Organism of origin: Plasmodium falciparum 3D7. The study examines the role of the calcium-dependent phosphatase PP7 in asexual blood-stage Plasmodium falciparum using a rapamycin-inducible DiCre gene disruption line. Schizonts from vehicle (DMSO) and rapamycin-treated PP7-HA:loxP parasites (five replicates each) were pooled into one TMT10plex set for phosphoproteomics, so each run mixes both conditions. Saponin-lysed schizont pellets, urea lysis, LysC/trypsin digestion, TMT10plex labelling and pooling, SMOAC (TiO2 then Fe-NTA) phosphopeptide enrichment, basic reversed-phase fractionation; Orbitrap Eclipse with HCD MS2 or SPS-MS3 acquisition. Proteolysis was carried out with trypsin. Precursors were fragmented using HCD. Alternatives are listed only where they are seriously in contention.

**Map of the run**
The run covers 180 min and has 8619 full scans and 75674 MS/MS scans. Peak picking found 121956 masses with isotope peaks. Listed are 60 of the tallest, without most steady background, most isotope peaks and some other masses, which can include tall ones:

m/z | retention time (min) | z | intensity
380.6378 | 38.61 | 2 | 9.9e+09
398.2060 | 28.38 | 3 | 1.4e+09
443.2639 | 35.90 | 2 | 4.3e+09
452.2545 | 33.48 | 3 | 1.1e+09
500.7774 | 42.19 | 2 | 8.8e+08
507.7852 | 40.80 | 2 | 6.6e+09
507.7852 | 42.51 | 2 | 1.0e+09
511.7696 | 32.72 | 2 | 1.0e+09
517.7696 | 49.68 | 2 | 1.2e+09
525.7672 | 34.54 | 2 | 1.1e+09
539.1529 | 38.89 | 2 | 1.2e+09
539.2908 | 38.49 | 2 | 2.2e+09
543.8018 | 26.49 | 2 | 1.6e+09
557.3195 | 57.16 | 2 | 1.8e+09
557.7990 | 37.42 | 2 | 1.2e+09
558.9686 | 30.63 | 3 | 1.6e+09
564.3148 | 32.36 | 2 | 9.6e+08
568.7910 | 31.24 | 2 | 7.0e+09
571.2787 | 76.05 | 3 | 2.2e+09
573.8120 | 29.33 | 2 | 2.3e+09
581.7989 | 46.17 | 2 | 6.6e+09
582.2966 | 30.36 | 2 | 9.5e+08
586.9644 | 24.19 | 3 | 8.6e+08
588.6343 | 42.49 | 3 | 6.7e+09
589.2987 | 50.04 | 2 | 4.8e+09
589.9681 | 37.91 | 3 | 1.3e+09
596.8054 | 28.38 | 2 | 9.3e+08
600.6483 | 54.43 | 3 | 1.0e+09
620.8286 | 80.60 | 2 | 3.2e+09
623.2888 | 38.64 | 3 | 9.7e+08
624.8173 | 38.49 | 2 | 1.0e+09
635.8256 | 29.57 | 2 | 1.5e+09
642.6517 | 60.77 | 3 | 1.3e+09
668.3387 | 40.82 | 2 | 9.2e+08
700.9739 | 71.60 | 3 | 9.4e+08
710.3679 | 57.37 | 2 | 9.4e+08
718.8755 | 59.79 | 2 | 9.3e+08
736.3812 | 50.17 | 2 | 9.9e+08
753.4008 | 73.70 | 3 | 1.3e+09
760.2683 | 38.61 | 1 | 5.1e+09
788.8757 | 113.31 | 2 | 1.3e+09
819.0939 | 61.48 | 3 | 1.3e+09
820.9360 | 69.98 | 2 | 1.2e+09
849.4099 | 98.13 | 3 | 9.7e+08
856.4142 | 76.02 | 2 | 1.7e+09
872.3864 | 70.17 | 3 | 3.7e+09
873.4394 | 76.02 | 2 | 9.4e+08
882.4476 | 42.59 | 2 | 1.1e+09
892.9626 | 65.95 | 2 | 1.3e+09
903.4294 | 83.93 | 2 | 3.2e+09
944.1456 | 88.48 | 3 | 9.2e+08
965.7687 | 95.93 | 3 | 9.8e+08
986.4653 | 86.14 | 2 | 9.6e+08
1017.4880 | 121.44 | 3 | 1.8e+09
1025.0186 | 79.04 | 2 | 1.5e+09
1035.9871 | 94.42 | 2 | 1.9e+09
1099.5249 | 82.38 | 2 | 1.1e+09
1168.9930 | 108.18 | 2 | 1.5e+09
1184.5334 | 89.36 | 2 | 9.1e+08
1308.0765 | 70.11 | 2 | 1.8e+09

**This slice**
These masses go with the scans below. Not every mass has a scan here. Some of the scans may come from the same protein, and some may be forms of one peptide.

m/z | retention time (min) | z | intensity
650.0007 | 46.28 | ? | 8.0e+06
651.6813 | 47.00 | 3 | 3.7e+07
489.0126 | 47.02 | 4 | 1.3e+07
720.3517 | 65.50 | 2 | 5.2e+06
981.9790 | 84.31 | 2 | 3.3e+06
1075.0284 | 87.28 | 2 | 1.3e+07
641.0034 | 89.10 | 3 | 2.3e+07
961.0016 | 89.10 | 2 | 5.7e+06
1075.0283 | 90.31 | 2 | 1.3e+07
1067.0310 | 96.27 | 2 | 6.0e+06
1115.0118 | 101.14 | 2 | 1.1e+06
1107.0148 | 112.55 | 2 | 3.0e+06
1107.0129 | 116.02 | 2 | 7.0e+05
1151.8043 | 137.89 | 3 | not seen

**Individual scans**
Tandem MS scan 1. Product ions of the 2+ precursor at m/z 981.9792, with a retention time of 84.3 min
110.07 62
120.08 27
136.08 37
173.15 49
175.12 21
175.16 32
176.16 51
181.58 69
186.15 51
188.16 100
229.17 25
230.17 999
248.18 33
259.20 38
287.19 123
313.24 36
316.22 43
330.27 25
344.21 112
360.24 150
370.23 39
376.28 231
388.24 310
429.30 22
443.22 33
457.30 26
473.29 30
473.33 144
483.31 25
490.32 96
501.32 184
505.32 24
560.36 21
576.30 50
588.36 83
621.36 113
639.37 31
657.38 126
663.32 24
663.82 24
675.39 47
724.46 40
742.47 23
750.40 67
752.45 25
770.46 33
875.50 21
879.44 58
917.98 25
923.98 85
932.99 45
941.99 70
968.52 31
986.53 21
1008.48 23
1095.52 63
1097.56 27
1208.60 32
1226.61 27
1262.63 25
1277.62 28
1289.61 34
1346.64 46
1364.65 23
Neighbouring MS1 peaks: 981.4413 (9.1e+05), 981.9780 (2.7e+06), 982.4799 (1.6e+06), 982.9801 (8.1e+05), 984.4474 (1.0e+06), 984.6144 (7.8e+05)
Fragment matches:
- whole tag, 230.17
- b2, 388.24
- y1, 376.28
- b3, 501.32
- a2, 360.24
- a3, 473.33
- b5-H3PO4, 657.38
- b1, 287.19
- y3, 621.36
- y2, 490.32
- b4, 588.36
- y4, 750.40
- y7, 1095.52
- y5, 879.44
- parent-H3PO4 2+, 932.99
- b2-H2O, 370.23
- a1, 259.20
- b6-H3PO4, 770.46
- y8, 1208.60
- y2-NH3, 473.29
- y9-H3PO4, 1277.62
- b3-H2O, 483.31
- y10-H3PO4, 1364.65
- y6, 1008.48
- a4, 560.36
- b8-H3PO4, 986.53
Shortlist:
1) (tmt)-GTISS(ph)ISEEEMNK(tmt) | very likely

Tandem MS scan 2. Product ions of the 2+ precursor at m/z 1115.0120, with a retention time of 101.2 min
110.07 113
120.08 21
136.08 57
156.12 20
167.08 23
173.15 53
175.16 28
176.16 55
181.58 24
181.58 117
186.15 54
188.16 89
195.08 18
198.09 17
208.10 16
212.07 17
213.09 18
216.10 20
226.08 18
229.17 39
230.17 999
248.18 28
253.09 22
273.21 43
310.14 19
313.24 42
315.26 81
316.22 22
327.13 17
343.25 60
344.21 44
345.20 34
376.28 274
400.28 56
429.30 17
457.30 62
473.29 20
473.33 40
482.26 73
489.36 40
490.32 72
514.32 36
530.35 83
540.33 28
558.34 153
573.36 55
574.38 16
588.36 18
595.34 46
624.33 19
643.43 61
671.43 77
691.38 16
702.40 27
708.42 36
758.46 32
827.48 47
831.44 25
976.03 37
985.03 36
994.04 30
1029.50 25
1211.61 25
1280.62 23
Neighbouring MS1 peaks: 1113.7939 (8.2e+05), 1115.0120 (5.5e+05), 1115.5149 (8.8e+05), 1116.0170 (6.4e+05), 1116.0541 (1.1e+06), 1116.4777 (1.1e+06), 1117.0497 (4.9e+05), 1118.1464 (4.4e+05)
Fragment matches:
- whole tag, 230.17
- y1, 376.28
- b4, 558.34
- a4, 530.35
- a1, 315.26
- b5, 671.43
- y2, 490.32
- b3, 457.30
- a5, 643.43
- b1, 343.25
- b2, 400.28
- y3-CH4SO, 573.36
- b7-H3PO4, 827.48
- b6, 758.46
- b4-H2O, 540.33
- y4-CH4SO, 702.40
- y5-CH4SO, 831.44
- y2-NH3, 473.29
- internal-GGT, 216.10
- a3, 429.30
- internal-GGT-H2O, 198.09
Shortlist:
1) (tmt)-LGGTISS(ph)IS(ph)EEEM(ox)NK(tmt) | very likely

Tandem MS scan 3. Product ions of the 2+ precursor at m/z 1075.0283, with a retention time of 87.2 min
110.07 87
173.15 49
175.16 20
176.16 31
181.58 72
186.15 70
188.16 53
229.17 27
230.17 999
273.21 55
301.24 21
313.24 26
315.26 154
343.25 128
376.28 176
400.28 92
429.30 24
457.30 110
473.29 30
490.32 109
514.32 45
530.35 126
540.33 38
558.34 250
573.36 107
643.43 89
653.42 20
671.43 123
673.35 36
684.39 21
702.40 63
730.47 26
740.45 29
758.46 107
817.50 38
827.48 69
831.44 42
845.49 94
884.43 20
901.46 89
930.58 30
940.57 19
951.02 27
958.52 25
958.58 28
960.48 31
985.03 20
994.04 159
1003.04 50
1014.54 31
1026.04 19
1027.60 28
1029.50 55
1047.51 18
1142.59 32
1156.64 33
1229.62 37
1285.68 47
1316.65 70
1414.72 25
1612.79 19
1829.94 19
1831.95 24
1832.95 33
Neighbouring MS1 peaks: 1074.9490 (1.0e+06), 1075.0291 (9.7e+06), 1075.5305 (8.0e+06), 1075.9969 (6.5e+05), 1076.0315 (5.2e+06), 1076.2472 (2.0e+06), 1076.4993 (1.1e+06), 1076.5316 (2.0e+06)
Relative to scan 2, this peptide measures about 79.97 Da lighter. Recurring here: scan 2's b1, b2, b3, b4, b5, b6, y1 and y2.
Fragment matches:
- whole tag, 230.17
- b4, 558.34
- y1, 376.28
- a1, 315.26
- b1, 343.25
- a4, 530.35
- b5, 671.43
- b3, 457.30
- y2, 490.32
- b6, 758.46
- y3-CH4SO, 573.36
- b7, 845.49
- b2, 400.28
- a5, 643.43
- b7-H2O, 827.48
- y4-CH4SO, 702.40
- b11-H3PO4, 1285.68
- y5-CH4SO, 831.44
- a7, 817.50
- b4-H2O, 540.33
- b10-H3PO4, 1156.64
- y6-CH4SO, 960.48
- a8, 930.58
- y2-NH3, 473.29
- b6-H2O, 740.45
- b9-H3PO4, 1027.60
- b8, 958.58
- a6, 730.47
- b12-H3PO4, 1414.72
- a3, 429.30
- b5-H2O, 653.42
- b8-H2O, 940.57
- parent-H3PO4 2+, 1026.04
Shortlist:
1) (tmt)-LGGTISSIS(ph)EEEM(ox)NK(tmt) | near certain

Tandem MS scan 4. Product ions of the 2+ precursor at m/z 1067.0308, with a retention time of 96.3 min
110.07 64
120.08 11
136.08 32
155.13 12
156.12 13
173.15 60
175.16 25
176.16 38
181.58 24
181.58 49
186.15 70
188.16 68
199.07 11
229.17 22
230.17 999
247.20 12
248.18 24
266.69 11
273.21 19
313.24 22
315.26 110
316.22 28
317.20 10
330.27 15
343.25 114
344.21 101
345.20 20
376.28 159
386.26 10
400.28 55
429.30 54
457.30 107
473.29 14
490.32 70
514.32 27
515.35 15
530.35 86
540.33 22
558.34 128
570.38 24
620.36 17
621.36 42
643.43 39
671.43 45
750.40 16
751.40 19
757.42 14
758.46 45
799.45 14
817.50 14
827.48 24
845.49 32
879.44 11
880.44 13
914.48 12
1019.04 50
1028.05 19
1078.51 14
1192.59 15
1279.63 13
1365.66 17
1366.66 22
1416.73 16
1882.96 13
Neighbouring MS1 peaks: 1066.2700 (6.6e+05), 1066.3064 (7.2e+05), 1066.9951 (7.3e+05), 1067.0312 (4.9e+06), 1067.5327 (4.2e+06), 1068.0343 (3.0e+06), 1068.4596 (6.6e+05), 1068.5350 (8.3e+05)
Against scan 3, the neutral mass is about 15.99 Da lighter. Shared peaks include scan 3's b2, b3, b4, b5, b6, b7, y1 and y2.
Fragment matches:
- whole tag, 230.17
- y1, 376.28
- b4, 558.34
- b1, 343.25
- a1, 315.26
- b3, 457.30
- a4, 530.35
- y2, 490.32
- b2, 400.28
- a3, 429.30
- b5, 671.43
- b6, 758.46
- y3, 621.36
- a5, 643.43
- b7, 845.49
- b7-H2O, 827.48
- b4-H2O, 540.33
- b11-H2O iso1, 1366.66
- b11-H2O, 1365.66
- y4, 750.40
- y2-NH3, 473.29
- a7, 817.50
- y5, 879.44
Shortlist:
1) (tmt)-LGGTISSIS(ph)EEEMNK(tmt) | very likely
2) (tmt)-LGGTISS(ph)ISEEEMNK(tmt) | long shot
The site of the modification is ambiguous.

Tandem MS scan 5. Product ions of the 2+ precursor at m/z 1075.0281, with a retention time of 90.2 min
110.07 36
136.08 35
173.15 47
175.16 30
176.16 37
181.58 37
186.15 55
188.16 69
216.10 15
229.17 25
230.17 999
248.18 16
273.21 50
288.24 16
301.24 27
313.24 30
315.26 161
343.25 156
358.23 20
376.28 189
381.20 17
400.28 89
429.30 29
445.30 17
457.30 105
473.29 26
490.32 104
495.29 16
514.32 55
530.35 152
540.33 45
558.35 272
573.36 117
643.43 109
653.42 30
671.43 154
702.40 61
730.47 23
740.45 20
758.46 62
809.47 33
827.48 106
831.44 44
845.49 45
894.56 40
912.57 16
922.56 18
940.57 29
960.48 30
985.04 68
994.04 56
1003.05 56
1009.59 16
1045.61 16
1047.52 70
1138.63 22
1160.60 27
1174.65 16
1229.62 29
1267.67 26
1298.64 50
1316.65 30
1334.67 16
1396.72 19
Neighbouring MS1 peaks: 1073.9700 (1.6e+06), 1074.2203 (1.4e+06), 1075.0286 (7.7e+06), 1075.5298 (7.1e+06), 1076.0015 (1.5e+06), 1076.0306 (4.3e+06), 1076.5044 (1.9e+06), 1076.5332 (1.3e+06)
Same precursor as scan 3, but 3 min later. Recurring here: that scan's b2, b3, b4, b5, b6, b7, y1 and y2.
Fragment matches:
- whole tag, 230.17
- b4, 558.35
- y1, 376.28
- a1, 315.26
- b1, 343.25
- b5, 671.43
- a4, 530.35
- y3-CH4SO, 573.36
- a5, 643.43
- b7-H2O, 827.48
- b3, 457.30
- y2, 490.32
- b2, 400.28
- b6, 758.46
- y4-CH4SO, 702.40
- b4-H2O, 540.33
- b7, 845.49
- y5-CH4SO, 831.44
- b5-H2O, 653.42
- y6-CH4SO, 960.48
- b8-H2O, 940.57
- a3, 429.30
- y2-NH3, 473.29
- a6, 730.47
- b6-H2O, 740.45
- internal-GGT, 216.10
Shortlist:
1) (tmt)-LGGTISSIS(ph)EEEM(ox)NK(tmt) | very likely
2) (tmt)-LGGTISS(ph)ISEEEM(ox)NK(tmt) | long shot
The site of the modification is ambiguous.

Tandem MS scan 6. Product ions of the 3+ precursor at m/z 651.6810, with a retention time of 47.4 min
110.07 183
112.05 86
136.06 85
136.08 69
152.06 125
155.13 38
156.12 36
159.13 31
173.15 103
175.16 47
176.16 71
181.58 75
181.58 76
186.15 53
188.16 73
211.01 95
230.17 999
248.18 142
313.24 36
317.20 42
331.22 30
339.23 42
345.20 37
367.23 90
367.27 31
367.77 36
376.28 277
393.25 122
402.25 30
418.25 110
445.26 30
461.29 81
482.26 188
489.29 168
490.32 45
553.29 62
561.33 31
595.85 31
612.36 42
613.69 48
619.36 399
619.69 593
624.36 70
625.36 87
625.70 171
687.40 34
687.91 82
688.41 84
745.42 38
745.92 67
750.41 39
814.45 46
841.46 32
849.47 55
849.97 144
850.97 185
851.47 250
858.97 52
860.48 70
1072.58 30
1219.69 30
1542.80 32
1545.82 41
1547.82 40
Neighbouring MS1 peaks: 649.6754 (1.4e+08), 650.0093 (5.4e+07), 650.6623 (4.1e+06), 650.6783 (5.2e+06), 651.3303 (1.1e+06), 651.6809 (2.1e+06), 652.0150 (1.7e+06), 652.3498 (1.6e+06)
Fragment matches:
- whole tag, 230.17
- y1, 376.28
- b2, 482.26
- imm H, 110.07
- b1, 367.23
- b3, 553.29
- a1, 339.23
- y8-H3PO4 2+, 687.40
- y2 2+, 367.27
Shortlist:
1) (tmt)-HDALS(ph)EEEK(tmt)K(tmt) | very likely

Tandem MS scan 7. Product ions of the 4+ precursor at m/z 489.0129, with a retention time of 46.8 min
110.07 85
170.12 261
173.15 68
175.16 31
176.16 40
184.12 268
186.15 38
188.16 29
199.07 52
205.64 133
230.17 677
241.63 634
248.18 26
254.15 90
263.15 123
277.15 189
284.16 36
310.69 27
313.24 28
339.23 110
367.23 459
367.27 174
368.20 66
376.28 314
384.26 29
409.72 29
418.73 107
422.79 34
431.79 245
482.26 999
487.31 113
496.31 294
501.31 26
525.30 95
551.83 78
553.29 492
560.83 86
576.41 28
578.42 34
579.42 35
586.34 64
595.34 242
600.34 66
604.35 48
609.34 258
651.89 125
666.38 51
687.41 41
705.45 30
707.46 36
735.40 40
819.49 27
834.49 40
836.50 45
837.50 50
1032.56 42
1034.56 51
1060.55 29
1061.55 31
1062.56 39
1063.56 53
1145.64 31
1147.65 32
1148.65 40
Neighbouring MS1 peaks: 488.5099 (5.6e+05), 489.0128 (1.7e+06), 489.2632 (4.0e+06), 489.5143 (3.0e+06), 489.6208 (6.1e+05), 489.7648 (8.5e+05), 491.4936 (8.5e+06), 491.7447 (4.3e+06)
The same neutral mass as scan 6, in a different charge state. Shared peaks include that scan's b1, b2, b3, y1 and y2 2+.
Fragment matches:
- b2, 482.26
- whole tag, 230.17
- b2 2+, 241.63
- b3, 553.29
- b1, 367.23
- y1, 376.28
- y4 2+, 496.31
- b1 2+, 184.12
- y3 2+, 431.79
- y6-H3PO4 2+, 595.34
- b3 2+, 277.15
- y2 2+, 367.27
- y7-H3PO4 2+, 651.89
- y4-H2O 2+, 487.31
- a1, 339.23
- a3, 525.30
- y5 2+, 560.83
- imm H, 110.07
- y5-H2O 2+, 551.83
- b5-H3PO4 2+, 368.20
- b4, 666.38
- y8-H3PO4 2+, 687.41
- b5-H3PO4, 735.40
- y3-H2O 2+, 422.79
Shortlist:
1) (tmt)-HDALS(ph)EEEK(tmt)K(tmt) | near certain

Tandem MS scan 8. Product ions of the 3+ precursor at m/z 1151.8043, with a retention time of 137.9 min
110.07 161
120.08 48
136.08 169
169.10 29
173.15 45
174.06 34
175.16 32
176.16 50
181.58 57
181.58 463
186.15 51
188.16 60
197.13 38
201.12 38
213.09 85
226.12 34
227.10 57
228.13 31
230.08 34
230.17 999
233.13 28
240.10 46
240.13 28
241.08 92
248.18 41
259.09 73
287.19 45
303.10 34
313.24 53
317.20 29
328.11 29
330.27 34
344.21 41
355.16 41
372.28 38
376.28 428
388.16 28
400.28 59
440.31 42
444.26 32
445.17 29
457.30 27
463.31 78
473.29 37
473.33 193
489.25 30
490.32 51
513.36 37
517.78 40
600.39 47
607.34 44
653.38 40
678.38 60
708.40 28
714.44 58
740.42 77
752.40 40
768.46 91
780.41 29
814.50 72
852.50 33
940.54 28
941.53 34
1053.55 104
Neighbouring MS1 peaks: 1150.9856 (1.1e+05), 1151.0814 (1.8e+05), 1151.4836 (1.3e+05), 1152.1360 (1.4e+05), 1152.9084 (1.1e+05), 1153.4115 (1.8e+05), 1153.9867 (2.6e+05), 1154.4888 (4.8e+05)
Fragment matches: no ion series assigned
Shortlist: unknown

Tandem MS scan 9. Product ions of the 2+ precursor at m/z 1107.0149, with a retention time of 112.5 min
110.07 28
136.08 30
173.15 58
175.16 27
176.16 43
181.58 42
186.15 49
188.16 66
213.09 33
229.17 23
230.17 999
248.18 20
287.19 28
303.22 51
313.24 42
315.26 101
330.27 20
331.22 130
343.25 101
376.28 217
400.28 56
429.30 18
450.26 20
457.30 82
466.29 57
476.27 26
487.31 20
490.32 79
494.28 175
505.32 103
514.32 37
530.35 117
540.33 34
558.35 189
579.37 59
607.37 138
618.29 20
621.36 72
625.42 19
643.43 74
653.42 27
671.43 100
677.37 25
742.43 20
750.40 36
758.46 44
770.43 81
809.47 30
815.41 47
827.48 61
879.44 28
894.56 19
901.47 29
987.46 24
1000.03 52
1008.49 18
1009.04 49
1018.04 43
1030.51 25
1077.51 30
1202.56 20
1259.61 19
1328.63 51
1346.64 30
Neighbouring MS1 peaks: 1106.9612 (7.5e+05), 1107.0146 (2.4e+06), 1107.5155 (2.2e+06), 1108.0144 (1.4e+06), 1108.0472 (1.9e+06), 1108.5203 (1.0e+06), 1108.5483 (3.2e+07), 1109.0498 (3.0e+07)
Against scan 4, the neutral mass is about 79.97 Da heavier. The peaks in common include that scan's b4, b5, b6, y1, y2, y3, y4 and y5.
Fragment matches:
- whole tag, 230.17
- y1, 376.28
- b4, 558.35
- a4, 530.35
- b1, 343.25
- a1, 315.26
- b5, 671.43
- b3, 457.30
- y2, 490.32
- a5, 643.43
- y3, 621.36
- b7-H3PO4, 827.48
- b2, 400.28
- b6, 758.46
- y4, 750.40
- b4-H2O, 540.33
- y7-H3PO4, 1077.51
- y5, 879.44
- b5-H2O, 653.42
- a3, 429.30
- y6, 1008.49
Shortlist:
1) (tmt)-LGGTISS(ph)IS(ph)EEEMNK(tmt) | very likely

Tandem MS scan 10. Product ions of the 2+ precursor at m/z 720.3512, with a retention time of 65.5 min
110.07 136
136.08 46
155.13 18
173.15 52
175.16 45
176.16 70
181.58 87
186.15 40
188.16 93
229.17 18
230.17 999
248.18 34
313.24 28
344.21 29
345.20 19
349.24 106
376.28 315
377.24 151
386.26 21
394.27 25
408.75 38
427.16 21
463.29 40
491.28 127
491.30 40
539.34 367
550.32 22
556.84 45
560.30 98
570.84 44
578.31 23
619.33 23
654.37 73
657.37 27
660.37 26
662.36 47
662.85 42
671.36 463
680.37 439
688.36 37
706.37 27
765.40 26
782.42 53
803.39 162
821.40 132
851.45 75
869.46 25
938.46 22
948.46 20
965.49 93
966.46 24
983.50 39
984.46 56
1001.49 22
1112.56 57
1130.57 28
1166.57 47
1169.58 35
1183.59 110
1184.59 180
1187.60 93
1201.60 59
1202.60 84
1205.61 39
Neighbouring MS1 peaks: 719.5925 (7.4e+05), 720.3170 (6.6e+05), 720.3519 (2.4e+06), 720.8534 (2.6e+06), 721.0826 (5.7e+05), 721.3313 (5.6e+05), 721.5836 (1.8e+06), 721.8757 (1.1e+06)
Fragment matches:
- whole tag, 230.17
- parent-H3PO4 2+, 671.36
- y2, 539.34
- y1, 376.28
- b5-H3PO4, 803.39
- b1, 377.24
- b2, 491.28
- a1, 349.24
- b3-H3PO4, 560.30
- y6-H3PO4, 965.49
- y5-H3PO4, 851.45
- y3, 654.37
- y4, 782.42
- imm Y, 136.08
- a2, 463.29
- b4-H3PO4, 688.36
- y4-NH3, 765.40
- b6-H3PO4, 966.46
Shortlist:
1) (tmt)-FNS(ph)QDYK(tmt) | near certain

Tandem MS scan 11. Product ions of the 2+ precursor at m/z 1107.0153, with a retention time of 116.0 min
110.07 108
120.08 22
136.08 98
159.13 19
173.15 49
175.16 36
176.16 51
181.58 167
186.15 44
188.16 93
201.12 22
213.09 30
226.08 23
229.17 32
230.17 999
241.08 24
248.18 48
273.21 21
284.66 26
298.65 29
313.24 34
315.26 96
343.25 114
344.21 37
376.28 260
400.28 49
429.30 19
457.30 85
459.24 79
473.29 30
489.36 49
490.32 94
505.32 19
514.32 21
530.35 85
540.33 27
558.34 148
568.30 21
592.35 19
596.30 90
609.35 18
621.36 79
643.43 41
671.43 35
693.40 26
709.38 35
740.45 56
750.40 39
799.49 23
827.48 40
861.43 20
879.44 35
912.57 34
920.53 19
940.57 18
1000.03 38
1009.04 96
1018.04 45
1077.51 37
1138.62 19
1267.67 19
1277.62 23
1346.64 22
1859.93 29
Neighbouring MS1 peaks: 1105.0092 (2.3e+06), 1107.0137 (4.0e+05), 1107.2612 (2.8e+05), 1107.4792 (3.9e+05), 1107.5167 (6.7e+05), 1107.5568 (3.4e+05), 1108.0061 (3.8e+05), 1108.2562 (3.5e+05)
Same precursor as scan 9, but 4 min later. A modification may sit on another residue here, which would move the fragments between the two sites. The peaks in common include scan 9's b3, b4, b5, y1, y2, y3, y4 and y5.
Fragment matches:
- whole tag, 230.17
- y1, 376.28
- b4, 558.34
- b1, 343.25
- a1, 315.26
- y2, 490.32
- a4, 530.35
- b3, 457.30
- y3, 621.36
- b6-H3PO4, 740.45
- b2, 400.28
- a5, 643.43
- b7-H3PO4, 827.48
- y4, 750.40
- y7-H3PO4, 1077.51
- y5, 879.44
- b5, 671.43
- y2-NH3, 473.29
- b4-H2O, 540.33
- y9-H3PO4, 1277.62
- y5-H2O, 861.43
- a3, 429.30
- b8-H3PO4, 940.57
Shortlist:
1) (tmt)-LGGTIS(ph)SIS(ph)EEEMNK(tmt) | very likely

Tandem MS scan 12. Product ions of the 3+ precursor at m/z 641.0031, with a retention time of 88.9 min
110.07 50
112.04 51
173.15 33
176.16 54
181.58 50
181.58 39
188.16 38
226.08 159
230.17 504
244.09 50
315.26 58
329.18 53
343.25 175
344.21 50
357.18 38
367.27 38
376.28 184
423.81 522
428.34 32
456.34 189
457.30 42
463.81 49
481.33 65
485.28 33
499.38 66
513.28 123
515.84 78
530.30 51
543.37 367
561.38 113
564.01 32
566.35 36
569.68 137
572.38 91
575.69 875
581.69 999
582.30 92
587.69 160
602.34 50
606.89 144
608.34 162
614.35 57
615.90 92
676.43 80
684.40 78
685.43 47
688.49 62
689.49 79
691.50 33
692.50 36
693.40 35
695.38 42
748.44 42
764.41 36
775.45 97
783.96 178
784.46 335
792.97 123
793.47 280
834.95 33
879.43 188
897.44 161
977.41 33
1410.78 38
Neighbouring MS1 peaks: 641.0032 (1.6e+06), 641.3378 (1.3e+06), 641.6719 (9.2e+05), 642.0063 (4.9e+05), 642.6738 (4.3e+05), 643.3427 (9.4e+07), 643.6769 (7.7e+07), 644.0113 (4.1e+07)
Fragment matches:
- y3 2+, 423.81
- whole tag, 230.17
- y1, 376.28
- parent-H3PO4 3+, 608.34
- b2-H2O, 226.08
- b4, 513.28
- b5-H3PO4, 582.30
- y6-H3PO4 2+, 572.38
- y5-H3PO4 2+, 515.84
- y4 2+, 481.33
- a3, 329.18
- b2, 244.09
- b6-H3PO4, 695.38
- b3, 357.18
- y2 2+, 367.27
- b8-H3PO4, 977.41
- a4, 485.28
Shortlist:
1) (ac)-SNIRS(ph)LS(ph)DLK(tmt)K(tmt) | near certain

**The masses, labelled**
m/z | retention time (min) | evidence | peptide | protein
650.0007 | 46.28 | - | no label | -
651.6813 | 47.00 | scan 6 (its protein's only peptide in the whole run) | (tmt)-HDALS(ph)EEEK(tmt)K(tmt) | Ribosome assembly protein RRB1, putative (Q8IAZ7) (rests on one peptide)
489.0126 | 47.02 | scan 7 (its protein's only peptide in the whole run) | (tmt)-HDALS(ph)EEEK(tmt)K(tmt) | Ribosome assembly protein RRB1, putative (Q8IAZ7) (rests on one peptide)
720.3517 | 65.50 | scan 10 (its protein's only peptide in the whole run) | (tmt)-FNS(ph)QDYK(tmt) | Plasmodium RESA N-terminal domain-containing protein (A0A143ZW02) (rests on one peptide)
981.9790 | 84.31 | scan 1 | (tmt)-GTISS(ph)ISEEEMNK(tmt) | Ubiquitin regulatory protein, putative (Q8IAS1)
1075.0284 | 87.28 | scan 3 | (tmt)-LGGTISSIS(ph)EEEM(ox)NK(tmt) | Ubiquitin regulatory protein, putative (Q8IAS1)
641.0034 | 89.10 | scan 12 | (ac)-SNIRS(ph)LS(ph)DLK(tmt)K(tmt) | Ubiquitin regulatory protein, putative (Q8IAS1)
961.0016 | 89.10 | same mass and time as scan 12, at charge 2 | (ac)-SNIRS(ph)LS(ph)DLK(tmt)K(tmt) | Ubiquitin regulatory protein, putative (Q8IAS1)
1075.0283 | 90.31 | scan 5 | (tmt)-LGGTISSIS(ph)EEEM(ox)NK(tmt) (site uncertain) | Ubiquitin regulatory protein, putative (Q8IAS1)
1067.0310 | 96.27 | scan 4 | (tmt)-LGGTISSIS(ph)EEEMNK(tmt) (site uncertain) | Ubiquitin regulatory protein, putative (Q8IAS1)
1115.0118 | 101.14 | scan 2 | (tmt)-LGGTISS(ph)IS(ph)EEEM(ox)NK(tmt) | Ubiquitin regulatory protein, putative (Q8IAS1)
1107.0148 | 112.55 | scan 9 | (tmt)-LGGTISS(ph)IS(ph)EEEMNK(tmt) | Ubiquitin regulatory protein, putative (Q8IAS1)
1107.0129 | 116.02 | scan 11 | (tmt)-LGGTIS(ph)SIS(ph)EEEMNK(tmt) | Ubiquitin regulatory protein, putative (Q8IAS1)
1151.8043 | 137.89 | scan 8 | no label | -

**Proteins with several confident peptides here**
- Scans 1, 2, 3, 4, 5, 9, 11 and 12: 3 peptides of Ubiquitin regulatory protein, putative (PF3D7_0808300, Q8IAS1). These scans cover residues 2-12 and 132-146 of its 238 residues.